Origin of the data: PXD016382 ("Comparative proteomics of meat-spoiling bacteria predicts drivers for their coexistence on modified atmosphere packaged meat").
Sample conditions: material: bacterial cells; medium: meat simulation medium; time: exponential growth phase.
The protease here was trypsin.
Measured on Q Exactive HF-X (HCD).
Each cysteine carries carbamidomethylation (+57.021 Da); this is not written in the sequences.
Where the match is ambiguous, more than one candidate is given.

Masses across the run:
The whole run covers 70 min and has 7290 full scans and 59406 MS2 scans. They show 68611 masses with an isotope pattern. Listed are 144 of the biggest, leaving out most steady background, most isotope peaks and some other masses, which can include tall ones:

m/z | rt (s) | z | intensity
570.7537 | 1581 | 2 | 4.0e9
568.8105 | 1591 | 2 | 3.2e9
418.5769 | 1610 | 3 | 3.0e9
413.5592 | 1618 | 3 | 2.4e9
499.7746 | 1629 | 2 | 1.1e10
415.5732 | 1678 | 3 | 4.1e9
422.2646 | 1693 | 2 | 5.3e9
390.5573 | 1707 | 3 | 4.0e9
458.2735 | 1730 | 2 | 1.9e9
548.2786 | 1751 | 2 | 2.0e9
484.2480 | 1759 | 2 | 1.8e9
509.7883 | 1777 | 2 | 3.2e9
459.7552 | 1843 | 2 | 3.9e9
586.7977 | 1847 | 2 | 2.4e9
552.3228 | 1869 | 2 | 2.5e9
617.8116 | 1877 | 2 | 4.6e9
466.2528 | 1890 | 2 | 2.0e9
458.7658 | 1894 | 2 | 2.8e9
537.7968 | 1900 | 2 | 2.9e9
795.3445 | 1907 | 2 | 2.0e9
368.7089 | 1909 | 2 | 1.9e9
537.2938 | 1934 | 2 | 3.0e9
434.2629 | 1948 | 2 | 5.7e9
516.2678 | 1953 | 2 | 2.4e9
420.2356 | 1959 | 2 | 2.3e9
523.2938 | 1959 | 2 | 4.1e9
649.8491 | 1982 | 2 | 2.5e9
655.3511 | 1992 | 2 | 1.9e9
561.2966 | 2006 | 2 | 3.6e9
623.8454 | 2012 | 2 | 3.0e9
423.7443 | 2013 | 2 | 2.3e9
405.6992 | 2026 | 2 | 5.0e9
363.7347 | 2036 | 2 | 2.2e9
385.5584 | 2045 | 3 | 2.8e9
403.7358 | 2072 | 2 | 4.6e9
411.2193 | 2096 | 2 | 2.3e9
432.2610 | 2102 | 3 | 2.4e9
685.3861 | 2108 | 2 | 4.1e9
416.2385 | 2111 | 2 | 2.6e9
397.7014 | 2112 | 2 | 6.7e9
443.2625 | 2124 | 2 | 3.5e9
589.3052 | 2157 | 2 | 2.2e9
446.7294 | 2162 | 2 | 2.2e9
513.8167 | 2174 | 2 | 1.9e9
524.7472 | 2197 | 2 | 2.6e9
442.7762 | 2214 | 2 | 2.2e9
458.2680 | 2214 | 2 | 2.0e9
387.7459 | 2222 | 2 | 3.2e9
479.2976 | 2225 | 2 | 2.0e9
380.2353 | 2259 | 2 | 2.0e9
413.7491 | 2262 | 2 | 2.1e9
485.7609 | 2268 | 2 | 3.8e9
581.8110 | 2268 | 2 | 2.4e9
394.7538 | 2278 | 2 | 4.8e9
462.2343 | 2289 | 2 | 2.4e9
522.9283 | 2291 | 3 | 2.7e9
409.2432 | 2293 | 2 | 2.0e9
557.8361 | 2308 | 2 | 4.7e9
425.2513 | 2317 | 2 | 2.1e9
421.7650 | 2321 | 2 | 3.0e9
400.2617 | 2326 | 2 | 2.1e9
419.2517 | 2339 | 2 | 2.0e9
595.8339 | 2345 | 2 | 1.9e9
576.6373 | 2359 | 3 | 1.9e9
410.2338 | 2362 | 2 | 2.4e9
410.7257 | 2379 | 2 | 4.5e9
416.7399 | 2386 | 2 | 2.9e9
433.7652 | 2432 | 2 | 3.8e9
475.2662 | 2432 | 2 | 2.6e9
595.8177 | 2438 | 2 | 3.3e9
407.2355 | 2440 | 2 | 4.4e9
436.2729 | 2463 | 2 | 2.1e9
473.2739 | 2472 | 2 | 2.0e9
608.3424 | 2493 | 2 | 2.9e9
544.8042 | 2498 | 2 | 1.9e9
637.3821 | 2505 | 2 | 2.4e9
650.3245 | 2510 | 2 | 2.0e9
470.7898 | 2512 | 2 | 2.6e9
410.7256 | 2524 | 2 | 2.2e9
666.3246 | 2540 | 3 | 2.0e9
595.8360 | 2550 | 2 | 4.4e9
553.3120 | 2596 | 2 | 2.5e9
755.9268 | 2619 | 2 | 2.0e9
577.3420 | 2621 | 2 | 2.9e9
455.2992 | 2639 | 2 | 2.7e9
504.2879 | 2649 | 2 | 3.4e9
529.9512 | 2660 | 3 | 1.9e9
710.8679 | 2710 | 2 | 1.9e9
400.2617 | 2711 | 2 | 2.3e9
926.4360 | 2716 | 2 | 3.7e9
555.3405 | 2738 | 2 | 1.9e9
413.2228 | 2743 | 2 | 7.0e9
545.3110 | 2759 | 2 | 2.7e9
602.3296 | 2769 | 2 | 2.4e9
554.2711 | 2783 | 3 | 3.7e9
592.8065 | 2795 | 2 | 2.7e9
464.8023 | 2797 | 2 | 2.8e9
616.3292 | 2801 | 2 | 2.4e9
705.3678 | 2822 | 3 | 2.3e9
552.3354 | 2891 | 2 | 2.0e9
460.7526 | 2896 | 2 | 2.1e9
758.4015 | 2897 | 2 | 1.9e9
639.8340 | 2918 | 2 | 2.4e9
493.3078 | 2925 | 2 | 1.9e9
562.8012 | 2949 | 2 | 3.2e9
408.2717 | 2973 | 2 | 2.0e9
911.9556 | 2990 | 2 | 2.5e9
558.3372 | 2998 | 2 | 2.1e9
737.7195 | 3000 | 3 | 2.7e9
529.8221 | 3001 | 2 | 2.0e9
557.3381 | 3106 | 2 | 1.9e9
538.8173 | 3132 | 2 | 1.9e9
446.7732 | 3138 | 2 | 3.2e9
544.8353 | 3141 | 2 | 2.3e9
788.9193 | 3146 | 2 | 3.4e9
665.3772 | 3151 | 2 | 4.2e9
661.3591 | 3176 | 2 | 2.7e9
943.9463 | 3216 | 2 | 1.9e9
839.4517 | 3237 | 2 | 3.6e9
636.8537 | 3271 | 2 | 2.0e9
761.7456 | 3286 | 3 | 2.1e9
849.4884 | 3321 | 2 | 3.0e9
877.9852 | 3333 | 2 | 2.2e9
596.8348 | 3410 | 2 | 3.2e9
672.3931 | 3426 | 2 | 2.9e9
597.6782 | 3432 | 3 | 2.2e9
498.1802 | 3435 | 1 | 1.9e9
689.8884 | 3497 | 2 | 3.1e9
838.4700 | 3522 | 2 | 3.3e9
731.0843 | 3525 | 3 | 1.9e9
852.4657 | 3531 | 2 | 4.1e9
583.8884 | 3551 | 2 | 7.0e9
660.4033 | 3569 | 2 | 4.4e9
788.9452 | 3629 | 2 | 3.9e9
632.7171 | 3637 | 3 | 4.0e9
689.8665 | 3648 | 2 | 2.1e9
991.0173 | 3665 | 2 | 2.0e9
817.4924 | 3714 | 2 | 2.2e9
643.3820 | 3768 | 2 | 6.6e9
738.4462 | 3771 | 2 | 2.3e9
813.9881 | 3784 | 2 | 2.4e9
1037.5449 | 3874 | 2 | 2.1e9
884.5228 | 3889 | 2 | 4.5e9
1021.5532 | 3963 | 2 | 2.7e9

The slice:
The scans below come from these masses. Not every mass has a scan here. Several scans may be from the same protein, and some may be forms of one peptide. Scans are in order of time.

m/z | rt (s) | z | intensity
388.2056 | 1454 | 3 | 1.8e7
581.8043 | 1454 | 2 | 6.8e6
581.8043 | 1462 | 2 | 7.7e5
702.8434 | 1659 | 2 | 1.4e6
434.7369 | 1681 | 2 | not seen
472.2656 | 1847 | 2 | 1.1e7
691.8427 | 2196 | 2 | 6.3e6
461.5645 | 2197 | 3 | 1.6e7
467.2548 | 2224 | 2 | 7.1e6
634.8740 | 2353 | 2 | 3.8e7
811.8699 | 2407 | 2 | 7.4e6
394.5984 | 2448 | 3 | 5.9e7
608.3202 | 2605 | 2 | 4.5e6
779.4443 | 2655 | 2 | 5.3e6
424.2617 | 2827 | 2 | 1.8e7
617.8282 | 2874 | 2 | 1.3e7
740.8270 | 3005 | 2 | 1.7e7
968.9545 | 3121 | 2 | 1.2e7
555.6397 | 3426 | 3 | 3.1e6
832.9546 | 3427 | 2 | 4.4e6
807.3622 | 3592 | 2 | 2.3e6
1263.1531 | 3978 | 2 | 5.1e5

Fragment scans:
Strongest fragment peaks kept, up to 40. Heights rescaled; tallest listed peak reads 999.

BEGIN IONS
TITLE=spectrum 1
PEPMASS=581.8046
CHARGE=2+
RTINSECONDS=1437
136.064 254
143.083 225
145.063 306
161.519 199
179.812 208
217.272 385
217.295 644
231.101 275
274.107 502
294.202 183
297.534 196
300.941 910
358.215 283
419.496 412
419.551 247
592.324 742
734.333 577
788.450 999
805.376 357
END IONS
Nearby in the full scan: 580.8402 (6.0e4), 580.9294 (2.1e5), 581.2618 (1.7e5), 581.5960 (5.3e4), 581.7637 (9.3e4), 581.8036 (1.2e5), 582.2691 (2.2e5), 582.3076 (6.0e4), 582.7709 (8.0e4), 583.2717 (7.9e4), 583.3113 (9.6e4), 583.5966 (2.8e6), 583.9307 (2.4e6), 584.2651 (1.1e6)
Interpretation: SGETPVPHPNK
Confidence: secure, 99%
Protein: DUF4430 domain-containing protein (CNY62_07700, A0A1D2LEV9)
Explained peaks: 788.450 [y7], 592.324 [y5], 274.107 [b3], 805.376 [b8], 145.063 [b2], 358.215 [y3], 231.101 [internal ET]

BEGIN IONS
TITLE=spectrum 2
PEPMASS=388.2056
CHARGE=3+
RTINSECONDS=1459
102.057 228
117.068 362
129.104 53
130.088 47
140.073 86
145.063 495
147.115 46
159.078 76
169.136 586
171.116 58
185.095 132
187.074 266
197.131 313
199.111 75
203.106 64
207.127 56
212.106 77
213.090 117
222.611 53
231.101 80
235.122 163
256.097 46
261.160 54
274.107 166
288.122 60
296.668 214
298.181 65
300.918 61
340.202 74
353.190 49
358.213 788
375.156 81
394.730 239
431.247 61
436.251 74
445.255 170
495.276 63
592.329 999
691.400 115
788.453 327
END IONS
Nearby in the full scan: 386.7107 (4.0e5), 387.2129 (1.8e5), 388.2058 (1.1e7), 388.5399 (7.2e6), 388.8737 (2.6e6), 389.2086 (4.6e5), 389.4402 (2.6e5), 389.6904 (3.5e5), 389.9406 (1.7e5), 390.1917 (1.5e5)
Same neutral mass as scan 1, in a different charge state and at about the same time. The peaks in common include that scan's b2, b3, y3, y5 and y7.
Interpretation: SGETPVPHPNK
Confidence: secure, 99%
Protein: DUF4430 domain-containing protein (CNY62_07700, A0A1D2LEV9)
Explained peaks: 592.329 [y5], 358.213 [y3], 169.136 [internal PV-CO], 145.063 [b2], 117.068 [a2], 788.453 [y7], 197.131 [internal PV], 187.074 [internal GE], 394.730 [y7 2+], 102.057 [imm(E)], 296.668 [y5 2+], 445.255 [y8 2+], 274.107 [b3], 235.122 [internal PH], 213.090 [internal ET-H2O], 691.400 [y6], 375.156 [b4], 231.101 [internal ET], 212.106 [internal PN], 159.078 [internal GE-CO], 199.111 [internal TP], 436.251 [y8-H2O 2+], 340.202 [y3-H2O], 298.181 [internal TPV], 203.106 [internal ET-CO], 495.276 [y4], 431.247 [internal PVPH], 288.122 [internal GET], 171.116 [internal TP-CO], 207.127 [internal PH-CO], 261.160 [y2], 129.104 [y1-H2O], 130.088 [y1-NH3], 147.115 [y1], 256.097 [b3-H2O]

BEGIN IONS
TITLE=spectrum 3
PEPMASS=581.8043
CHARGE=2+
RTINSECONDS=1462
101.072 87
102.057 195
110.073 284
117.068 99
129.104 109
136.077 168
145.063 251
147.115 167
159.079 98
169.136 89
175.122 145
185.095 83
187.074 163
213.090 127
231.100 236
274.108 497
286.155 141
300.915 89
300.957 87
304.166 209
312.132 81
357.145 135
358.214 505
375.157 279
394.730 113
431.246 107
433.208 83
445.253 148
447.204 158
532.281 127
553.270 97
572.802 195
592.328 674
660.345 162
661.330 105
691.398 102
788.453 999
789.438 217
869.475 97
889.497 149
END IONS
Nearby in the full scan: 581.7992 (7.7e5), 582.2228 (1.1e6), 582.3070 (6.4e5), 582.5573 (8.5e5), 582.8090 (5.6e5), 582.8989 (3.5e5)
Same precursor as scan 1 and at about the same time. Shared peaks include that scan's b2, b3, y3, y5 and y7.
Interpretation: SGETPVPHPNK
Confidence: secure, 99%
Protein: DUF4430 domain-containing protein (CNY62_07700, A0A1D2LEV9)
Explained peaks: 788.453 [y7], 592.328 [y5], 358.214 [y3], 274.108 [b3], 110.073 [imm(H)], 375.157 [b4], 145.063 [b2], 231.100 [internal ET], 102.057 [imm(E)], 572.802 [parent-H2O 2+], 147.115 [y1], 187.074 [internal GE], 889.497 [y8], 445.253 [y8 2+], 357.145 [b4-H2O], 213.090 [internal ET-H2O], 394.730 [y7 2+], 129.104 [y1-H2O], 431.246 [internal PVPH], 691.398 [y6], 117.068 [a2], 159.079 [internal GE-CO], 553.270 [b6-H2O]

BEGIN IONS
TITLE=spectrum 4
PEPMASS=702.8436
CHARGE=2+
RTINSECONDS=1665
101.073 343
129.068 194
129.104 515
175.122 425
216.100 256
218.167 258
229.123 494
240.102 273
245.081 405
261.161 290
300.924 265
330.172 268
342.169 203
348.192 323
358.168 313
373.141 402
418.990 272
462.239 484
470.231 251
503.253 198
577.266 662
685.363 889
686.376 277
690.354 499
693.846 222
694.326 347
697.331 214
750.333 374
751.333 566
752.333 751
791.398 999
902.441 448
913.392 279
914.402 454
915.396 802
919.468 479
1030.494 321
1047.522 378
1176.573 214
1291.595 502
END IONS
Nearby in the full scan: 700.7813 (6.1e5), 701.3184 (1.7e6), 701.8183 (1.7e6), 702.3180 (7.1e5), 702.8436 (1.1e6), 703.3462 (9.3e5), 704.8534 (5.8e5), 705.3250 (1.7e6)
Interpretation: IN[Deamidated]EQQTIDNSNK
Confidence: secure, 99%
Protein: DUF4430 domain-containing protein (CNY62_07700, A0A1D2LEV9)
Explained peaks: 791.398 [y7], 577.266 [y5], 129.104 [y1-H2O], 1291.595 [y11], 690.354 [y6], 229.123 [b2], 462.239 [y4], 919.468 [y8], 902.441 [y8-NH3], 373.141 [internal N[Deamidated]EQ], 1047.522 [y9], 694.326 [parent-NH3 2+], 101.073 [imm(Q)], 348.192 [y3], 1030.494 [y9-NH3], 358.168 [b3], 261.161 [y2], 330.172 [a3], 693.846 [parent-H2O 2+], 697.331 [b6-H2O], 1176.573 [y10]

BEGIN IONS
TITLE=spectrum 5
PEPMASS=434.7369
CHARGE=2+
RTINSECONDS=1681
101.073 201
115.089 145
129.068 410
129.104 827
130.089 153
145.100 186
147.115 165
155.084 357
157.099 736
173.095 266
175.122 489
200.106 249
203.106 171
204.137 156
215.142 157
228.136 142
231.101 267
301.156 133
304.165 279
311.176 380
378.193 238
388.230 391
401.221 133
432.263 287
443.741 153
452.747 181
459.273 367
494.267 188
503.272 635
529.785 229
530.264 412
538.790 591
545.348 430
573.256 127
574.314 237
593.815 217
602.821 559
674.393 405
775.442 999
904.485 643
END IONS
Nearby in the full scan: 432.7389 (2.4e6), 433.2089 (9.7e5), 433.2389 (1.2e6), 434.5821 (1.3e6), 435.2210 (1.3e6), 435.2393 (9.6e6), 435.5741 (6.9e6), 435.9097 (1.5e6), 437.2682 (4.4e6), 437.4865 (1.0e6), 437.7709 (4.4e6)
Interpretation: unidentified

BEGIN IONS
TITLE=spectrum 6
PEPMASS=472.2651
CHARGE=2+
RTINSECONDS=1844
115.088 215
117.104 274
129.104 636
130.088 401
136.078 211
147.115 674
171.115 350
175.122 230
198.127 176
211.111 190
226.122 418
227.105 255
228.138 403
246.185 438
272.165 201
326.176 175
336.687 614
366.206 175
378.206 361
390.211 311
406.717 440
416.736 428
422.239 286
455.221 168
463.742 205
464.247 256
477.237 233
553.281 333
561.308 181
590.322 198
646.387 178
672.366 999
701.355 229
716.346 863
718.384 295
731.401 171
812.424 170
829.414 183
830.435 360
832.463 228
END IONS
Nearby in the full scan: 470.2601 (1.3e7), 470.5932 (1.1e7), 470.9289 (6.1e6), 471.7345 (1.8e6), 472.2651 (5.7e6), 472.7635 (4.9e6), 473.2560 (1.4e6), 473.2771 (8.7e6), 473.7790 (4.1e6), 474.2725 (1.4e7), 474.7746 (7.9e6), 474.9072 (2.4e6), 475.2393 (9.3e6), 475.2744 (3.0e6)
Interpretation: LGTPEEVAK
Confidence: probable, 95%
Protein: NAD(P)-dependent oxidoreductase (CNY62_07870, A0A1D2LFG5)
Explained peaks: 672.366 [y6], 147.115 [y1], 129.104 [y1-H2O], 336.687 [y6 2+], 406.717 [y8-H2O 2+], 130.088 [y1-NH3], 378.206 [y7-H2O 2+], 830.435 [y8], 171.115 [b2], 272.165 [b3], 812.424 [y8-H2O], 455.221 [internal PEEV]

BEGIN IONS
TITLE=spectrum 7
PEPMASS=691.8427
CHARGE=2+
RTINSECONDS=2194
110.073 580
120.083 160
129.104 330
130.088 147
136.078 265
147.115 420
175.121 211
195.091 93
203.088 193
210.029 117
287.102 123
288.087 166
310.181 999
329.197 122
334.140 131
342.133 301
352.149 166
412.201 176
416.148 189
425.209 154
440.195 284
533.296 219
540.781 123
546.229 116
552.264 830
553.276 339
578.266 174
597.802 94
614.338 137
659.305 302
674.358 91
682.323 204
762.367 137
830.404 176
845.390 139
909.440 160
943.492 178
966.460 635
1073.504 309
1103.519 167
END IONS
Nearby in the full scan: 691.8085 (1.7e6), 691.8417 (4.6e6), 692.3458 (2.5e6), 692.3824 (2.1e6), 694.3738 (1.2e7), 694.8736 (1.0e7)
Interpretation: TSNHIEYIDYK
Confidence: secure, 99%
Protein: Small ribosomal subunit protein bS18 (rpsR, A0A1D2JZ32)
Explained peaks: 310.181 [y2], 110.073 [imm(H)], 147.115 [y1], 553.276 [b5], 129.104 [y1-H2O], 1073.504 [b9], 440.195 [b4], 136.078 [imm(Y)], 682.323 [b6], 943.492 [y7], 412.201 [a4], 830.404 [y6], 425.209 [y3], 130.088 [y1-NH3], 845.390 [b7], 540.781 [y8 2+], 597.802 [y9 2+]

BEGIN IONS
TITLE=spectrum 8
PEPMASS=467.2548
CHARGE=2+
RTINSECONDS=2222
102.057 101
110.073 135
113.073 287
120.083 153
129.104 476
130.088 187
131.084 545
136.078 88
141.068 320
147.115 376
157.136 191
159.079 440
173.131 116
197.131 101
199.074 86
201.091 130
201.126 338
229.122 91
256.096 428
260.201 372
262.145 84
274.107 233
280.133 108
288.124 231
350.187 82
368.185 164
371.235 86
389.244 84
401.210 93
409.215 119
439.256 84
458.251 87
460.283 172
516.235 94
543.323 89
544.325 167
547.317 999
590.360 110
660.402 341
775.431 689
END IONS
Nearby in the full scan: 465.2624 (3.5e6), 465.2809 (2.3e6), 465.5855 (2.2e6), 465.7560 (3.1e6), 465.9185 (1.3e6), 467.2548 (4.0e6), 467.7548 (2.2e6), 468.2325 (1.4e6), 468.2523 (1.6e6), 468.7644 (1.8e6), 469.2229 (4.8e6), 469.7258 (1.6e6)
Interpretation: GTDISAELK
Confidence: secure, 99%
Protein: NAD(P)-dependent oxidoreductase (CNY62_07870, A0A1D2LFG5)
Explained peaks: 547.317 [y5], 775.431 [y7], 131.084 [a2], 129.104 [y1-H2O], 159.079 [b2], 256.096 [b3-H2O], 147.115 [y1], 260.201 [y2], 660.402 [y6], 201.126 [internal IS], 141.068 [b2-H2O], 274.107 [b3], 288.124 [internal SAE], 130.088 [y1-NH3], 460.283 [y4], 201.091 [internal AE], 173.131 [internal IS-CO], 102.057 [imm(E)], 401.210 [internal ISAE], 229.122 [internal DI], 458.251 [parent-H2O 2+], 371.235 [y3-H2O], 389.244 [y3]

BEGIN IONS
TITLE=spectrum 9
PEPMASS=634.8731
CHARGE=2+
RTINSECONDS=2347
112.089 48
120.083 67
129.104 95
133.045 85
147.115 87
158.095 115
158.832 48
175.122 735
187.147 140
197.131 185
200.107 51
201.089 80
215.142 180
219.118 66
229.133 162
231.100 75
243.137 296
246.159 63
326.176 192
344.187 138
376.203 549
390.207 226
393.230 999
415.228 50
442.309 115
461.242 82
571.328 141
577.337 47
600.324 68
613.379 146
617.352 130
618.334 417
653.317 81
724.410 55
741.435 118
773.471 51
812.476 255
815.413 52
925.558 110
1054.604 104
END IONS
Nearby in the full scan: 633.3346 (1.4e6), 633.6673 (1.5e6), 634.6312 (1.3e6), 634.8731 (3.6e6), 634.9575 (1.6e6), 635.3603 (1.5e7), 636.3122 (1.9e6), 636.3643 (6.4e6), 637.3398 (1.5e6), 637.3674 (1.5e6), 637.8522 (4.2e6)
Interpretation: ITELAQGNPVVK
Confidence: secure, 99%
Protein: tRNA modification GTPase MnmE (mnmE, A0A1D2M074)
Explained peaks: 812.476 [y8], 326.176 [b3-H2O], 197.131 [b2-H2O], 215.142 [b2], 613.379 [y6], 187.147 [a2], 344.187 [b3], 741.435 [y7], 442.309 [y4], 925.558 [y9], 1054.604 [y10], 129.104 [y1-H2O], 147.115 [y1], 724.410 [y7-NH3], 415.228 [internal TELA]

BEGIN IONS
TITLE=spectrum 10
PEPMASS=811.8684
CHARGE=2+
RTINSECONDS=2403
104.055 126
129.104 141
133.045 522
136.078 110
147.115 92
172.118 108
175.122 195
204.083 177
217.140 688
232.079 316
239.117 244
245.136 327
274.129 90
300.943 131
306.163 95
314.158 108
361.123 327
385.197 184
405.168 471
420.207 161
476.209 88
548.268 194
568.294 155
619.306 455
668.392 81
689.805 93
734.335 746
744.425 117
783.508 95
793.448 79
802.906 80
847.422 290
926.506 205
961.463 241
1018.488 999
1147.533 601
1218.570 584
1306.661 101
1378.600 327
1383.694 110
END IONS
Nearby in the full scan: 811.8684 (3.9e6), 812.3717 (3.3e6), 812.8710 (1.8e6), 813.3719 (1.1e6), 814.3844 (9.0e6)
Interpretation: MLCAEGNIDAQNMR
Confidence: secure, 99%
Protein: Replicative DNA helicase (dnaC, A0A1D2LGJ3)
Explained peaks: 1018.488 [y9], 734.335 [y6], 217.140 [a2], 1147.533 [y10], 1218.570 [y11], 133.045 [imm(C(cam))], 405.168 [b3], 619.306 [y5], 1378.600 [y12], 245.136 [b2], 361.123 [internal CAE], 232.079 [internal CA], 847.422 [y7], 961.463 [y8], 175.122 [y1], 548.268 [y4], 204.083 [internal CA-CO], 420.207 [y3], 104.055 [imm(M)], 306.163 [y2], 689.805 [y12 2+], 476.209 [b4]

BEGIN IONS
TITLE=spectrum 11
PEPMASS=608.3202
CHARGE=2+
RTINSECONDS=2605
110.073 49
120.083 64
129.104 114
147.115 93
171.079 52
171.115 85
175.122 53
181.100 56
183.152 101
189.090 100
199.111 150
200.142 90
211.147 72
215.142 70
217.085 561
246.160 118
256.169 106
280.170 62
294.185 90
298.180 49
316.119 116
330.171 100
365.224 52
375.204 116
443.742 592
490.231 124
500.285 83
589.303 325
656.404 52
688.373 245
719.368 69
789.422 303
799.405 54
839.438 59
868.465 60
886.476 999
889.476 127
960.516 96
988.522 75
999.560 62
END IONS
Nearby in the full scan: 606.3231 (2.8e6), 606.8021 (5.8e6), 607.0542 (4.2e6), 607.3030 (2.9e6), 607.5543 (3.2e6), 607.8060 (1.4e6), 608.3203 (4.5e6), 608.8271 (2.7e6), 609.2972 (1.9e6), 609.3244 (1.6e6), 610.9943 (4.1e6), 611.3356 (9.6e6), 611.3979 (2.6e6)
Interpretation: TDLPTVVDEAR
Confidence: probable, 90%
Protein: tRNA modification GTPase MnmE (mnmE, A0A1D2M074)
Explained peaks: 886.476 [y8], 443.742 [y8 2+], 217.085 [b2], 589.303 [y5], 789.422 [y7], 688.373 [y6], 199.111 [internal PT], 490.231 [y4], 246.160 [y2], 375.204 [y3], 316.119 [internal DEA], 183.152 [internal LP-CO], 330.171 [b3], 189.090 [a2], 171.115 [internal PT-CO], 500.285 [y9 2+], 211.147 [internal LP], 280.170 [internal PTV-H2O], 999.560 [y9], 868.465 [y8-H2O], 181.100 [internal PT-H2O], 175.122 [y1], 298.180 [internal PTV]

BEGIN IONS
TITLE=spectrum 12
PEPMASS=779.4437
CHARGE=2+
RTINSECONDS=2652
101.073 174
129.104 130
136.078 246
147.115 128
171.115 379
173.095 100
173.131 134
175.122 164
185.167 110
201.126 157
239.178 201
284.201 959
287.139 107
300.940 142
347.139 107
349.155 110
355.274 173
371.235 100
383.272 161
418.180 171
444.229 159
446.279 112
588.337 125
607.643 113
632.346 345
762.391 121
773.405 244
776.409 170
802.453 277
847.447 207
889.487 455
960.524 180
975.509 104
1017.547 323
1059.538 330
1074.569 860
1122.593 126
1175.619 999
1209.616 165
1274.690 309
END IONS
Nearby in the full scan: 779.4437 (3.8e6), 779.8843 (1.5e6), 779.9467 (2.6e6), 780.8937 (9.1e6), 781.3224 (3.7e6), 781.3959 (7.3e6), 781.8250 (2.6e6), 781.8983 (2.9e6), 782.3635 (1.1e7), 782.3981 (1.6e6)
Interpretation: VAIVTGGASGIGEATVR
Confidence: secure, 99%
Protein: NAD(P)-dependent oxidoreductase (CNY62_07870, A0A1D2LFG5)
Explained peaks: 1175.619 [y13], 284.201 [b3], 1074.569 [y12], 889.487 [y9], 171.115 [b2], 632.346 [y6], 1017.547 [y11], 1274.690 [y14], 802.453 [y8], 960.524 [y10], 355.274 [a4], 175.122 [y1], 383.272 [b4], 201.126 [internal VT], 173.131 [internal VT-CO], 446.279 [y4], 287.139 [internal TGGA], 173.095 [internal AT], 371.235 [internal IVTG]

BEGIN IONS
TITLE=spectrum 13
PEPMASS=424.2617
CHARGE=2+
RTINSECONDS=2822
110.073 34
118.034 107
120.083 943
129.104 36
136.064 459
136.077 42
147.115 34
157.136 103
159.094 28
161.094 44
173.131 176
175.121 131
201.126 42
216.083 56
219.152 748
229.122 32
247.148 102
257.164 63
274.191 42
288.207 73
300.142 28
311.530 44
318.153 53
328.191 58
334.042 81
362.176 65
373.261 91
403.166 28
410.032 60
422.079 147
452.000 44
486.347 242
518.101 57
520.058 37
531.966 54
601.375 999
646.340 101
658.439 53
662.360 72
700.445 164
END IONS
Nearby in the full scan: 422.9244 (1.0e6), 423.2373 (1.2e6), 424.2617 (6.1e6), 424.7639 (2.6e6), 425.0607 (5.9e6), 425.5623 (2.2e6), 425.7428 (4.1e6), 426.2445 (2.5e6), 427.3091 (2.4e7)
Interpretation: FVDLVVR
Confidence: secure, 99%
Protein: Replicative DNA helicase (dnaC, A0A1D2LGJ3)
Explained peaks: 601.375 [y5], 120.083 [imm(F)], 219.152 [a2], 486.347 [y4], 700.445 [y6], 175.121 [y1], 247.148 [b2], 373.261 [y3], 362.176 [b3], 257.164 [y2-NH3], 328.191 [internal VDL], 201.126 [internal DL-CO], 274.191 [y2], 229.122 [internal DL]

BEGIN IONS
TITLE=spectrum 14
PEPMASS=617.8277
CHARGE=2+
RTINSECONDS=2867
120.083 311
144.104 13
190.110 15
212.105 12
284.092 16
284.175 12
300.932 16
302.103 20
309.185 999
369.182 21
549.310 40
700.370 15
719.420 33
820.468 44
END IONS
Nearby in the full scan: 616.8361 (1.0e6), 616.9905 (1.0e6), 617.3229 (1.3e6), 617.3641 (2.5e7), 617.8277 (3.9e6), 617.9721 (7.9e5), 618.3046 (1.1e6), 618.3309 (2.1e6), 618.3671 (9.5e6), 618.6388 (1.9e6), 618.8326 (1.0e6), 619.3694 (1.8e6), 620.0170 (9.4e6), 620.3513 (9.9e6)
Interpretation: EGDITGLPTGFK
Confidence: probable, 90%
Protein: Replicative DNA helicase (dnaC, A0A1D2LGJ3)
Explained peaks: 120.083 [imm(F)], 820.468 [y8], 549.310 [y5], 719.420 [y7], 302.103 [b3], 284.092 [b3-H2O]

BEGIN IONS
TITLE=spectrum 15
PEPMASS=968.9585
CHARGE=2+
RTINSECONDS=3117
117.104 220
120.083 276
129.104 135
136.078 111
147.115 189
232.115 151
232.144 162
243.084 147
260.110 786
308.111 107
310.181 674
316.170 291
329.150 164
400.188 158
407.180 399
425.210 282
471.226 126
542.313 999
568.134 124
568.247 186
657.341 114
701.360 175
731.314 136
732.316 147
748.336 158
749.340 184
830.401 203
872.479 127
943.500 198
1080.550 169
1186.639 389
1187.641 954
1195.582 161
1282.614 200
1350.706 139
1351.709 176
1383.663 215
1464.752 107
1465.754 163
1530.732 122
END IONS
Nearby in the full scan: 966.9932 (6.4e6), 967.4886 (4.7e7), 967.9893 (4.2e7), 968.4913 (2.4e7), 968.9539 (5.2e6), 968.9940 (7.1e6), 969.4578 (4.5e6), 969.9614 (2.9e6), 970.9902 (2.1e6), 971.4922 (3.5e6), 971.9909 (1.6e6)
Against scan 7, the neutral mass is about 554.23 Da heavier. Recurring here: that scan's y1, y2, y3 and y6.
Interpretation: VCFFTSN[Deamidated]HIEYIDYK
Confidence: secure, 99%
Protein: Small ribosomal subunit protein bS18 (rpsR, A0A1D2JZ32)
Explained peaks: 260.110 [b2], 310.181 [y2], 407.180 [b3], 425.210 [y3], 120.083 [imm(F)], 1383.663 [y11], 830.401 [y6], 1282.614 [y10], 147.115 [y1], 701.360 [y5], 1080.550 [y8], 1195.582 [y9], 748.336 [b12-NH3 2+], 232.115 [a2], 129.104 [y1-H2O], 1530.732 [y12], 136.078 [imm(Y)], 308.111 [internal CF]

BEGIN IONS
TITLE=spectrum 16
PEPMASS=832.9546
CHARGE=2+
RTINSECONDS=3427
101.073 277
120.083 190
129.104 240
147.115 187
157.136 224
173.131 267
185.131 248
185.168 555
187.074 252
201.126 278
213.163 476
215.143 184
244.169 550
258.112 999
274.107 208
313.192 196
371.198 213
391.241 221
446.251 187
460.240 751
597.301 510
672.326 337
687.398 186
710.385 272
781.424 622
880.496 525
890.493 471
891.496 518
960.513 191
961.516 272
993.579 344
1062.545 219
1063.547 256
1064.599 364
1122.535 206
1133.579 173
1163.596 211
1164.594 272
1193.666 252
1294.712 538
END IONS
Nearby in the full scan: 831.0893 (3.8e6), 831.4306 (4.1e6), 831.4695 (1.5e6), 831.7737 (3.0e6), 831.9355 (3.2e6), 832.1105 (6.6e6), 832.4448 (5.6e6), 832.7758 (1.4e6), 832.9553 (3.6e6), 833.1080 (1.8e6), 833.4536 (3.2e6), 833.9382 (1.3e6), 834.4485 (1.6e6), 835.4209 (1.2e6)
Interpretation: DAAITEALVALHPMGR
Confidence: secure, 99%
Protein: NAD(P)-dependent oxidoreductase (CNY62_07870, A0A1D2LFG5)
Explained peaks: 258.112 [b3], 460.240 [y4], 781.424 [y7], 185.168 [internal LV-CO], 1294.712 [y12], 880.496 [y8], 597.301 [y5], 213.163 [internal LV], 993.579 [y9], 672.326 [b7], 710.385 [y6], 187.074 [b2], 1193.666 [y11], 185.131 [internal AI], 157.136 [internal AI-CO], 371.198 [b4], 215.143 [internal IT]

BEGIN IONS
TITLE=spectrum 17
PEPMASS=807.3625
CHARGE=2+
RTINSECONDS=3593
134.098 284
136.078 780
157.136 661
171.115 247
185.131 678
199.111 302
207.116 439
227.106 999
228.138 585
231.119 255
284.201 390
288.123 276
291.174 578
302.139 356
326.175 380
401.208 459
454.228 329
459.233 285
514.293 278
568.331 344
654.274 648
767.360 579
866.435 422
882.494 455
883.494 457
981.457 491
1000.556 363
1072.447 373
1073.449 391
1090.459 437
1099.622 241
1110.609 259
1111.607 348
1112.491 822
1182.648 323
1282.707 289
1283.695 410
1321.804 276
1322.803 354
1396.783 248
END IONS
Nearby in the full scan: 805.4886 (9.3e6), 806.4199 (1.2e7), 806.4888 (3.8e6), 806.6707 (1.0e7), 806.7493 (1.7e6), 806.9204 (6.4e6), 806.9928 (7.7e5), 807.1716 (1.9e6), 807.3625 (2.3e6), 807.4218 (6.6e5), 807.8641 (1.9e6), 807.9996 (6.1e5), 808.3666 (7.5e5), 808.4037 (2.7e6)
Interpretation: EGESVMDVLGDFCR
Confidence: probable, 90%
Protein: DUF4430 domain-containing protein (CNY62_07700, A0A1D2LEV9)
Explained peaks: 1112.491 [y9], 654.274 [y5], 767.360 [y6], 981.457 [y8], 866.435 [y7], 288.123 [a3]
Probably mixed in: AYATHEGDTGSPEVQIAVLTADINSLNGHLK, charge 4, m/z 806.17; its peaks: 568.331 [y5], 882.494 [y8], 1090.459 [b11], 1110.609 [y10]

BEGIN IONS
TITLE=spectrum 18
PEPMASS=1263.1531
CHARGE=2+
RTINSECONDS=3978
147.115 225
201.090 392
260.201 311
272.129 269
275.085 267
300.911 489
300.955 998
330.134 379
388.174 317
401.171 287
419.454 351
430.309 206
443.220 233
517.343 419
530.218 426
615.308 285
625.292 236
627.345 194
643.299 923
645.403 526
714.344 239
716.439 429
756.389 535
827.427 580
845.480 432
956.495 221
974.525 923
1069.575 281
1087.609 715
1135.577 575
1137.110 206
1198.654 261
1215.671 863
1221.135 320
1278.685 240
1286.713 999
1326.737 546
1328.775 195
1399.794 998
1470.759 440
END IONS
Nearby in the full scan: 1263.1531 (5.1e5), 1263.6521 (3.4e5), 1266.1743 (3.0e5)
Interpretation: unknown

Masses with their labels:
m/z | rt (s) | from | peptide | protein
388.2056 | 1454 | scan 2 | SGETPVPHPNK | DUF4430 domain-containing protein (A0A1D2LEV9)
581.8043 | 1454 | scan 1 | SGETPVPHPNK | DUF4430 domain-containing protein (A0A1D2LEV9)
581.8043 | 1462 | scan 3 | SGETPVPHPNK | DUF4430 domain-containing protein (A0A1D2LEV9)
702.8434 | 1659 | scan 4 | IN[Deamidated]EQQTIDNSNK | DUF4430 domain-containing protein (A0A1D2LEV9)
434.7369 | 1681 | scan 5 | unlabelled | -
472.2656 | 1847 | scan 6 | LGTPEEVAK | NAD(P)-dependent oxidoreductase (A0A1D2LFG5)
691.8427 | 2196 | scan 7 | TSNHIEYIDYK | rpsR
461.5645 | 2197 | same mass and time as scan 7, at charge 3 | TSNHIEYIDYK | rpsR
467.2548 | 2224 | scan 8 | GTDISAELK | NAD(P)-dependent oxidoreductase (A0A1D2LFG5)
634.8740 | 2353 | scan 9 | ITELAQGNPVVK | mnmE
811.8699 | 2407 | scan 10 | MLCAEGNIDAQNMR | dnaC
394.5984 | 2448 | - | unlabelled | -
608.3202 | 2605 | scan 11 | TDLPTVVDEAR | mnmE
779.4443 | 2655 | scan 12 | VAIVTGGASGIGEATVR | NAD(P)-dependent oxidoreductase (A0A1D2LFG5)
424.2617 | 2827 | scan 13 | FVDLVVR | dnaC
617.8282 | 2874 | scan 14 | EGDITGLPTGFK | dnaC
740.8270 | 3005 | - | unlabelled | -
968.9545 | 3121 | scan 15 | VCFFTSN[Deamidated]HIEYIDYK | rpsR
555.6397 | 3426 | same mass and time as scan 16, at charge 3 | DAAITEALVALHPMGR | NAD(P)-dependent oxidoreductase (A0A1D2LFG5)
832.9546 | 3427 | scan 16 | DAAITEALVALHPMGR | NAD(P)-dependent oxidoreductase (A0A1D2LFG5)
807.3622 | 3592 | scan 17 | EGESVMDVLGDFCR | DUF4430 domain-containing protein (A0A1D2LEV9)
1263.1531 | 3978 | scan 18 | unlabelled | -

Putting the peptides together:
- Scans 1, 2, 3, 4 and 17: 3 peptides of DUF4430 domain-containing protein (CNY62_07700, A0A1D2LEV9). These scans cover residues 118-129, 139-149 and 218-231 of its 303 residues.
- Scans 6, 8, 12 and 16: 4 peptides of NAD(P)-dependent oxidoreductase (CNY62_07870, A0A1D2LFG5). These scans cover residues 7-23, 41-49 and 196-220 of its 247 residues.
- Scans 7 and 15: 2 peptides of Small ribosomal subunit protein bS18 (rpsR, A0A1D2JZ32). These scans cover residues 14-28 of its 79 residues.
- Scans 9 and 11: 2 peptides of tRNA modification GTPase MnmE (mnmE, A0A1D2M074). These scans cover residues 339-361 of its 461 residues.
- Scans 10, 13 and 14: 3 peptides of Replicative DNA helicase (dnaC, A0A1D2LGJ3). These scans cover residues 178-189, 249-262 and 439-445 of its 454 residues.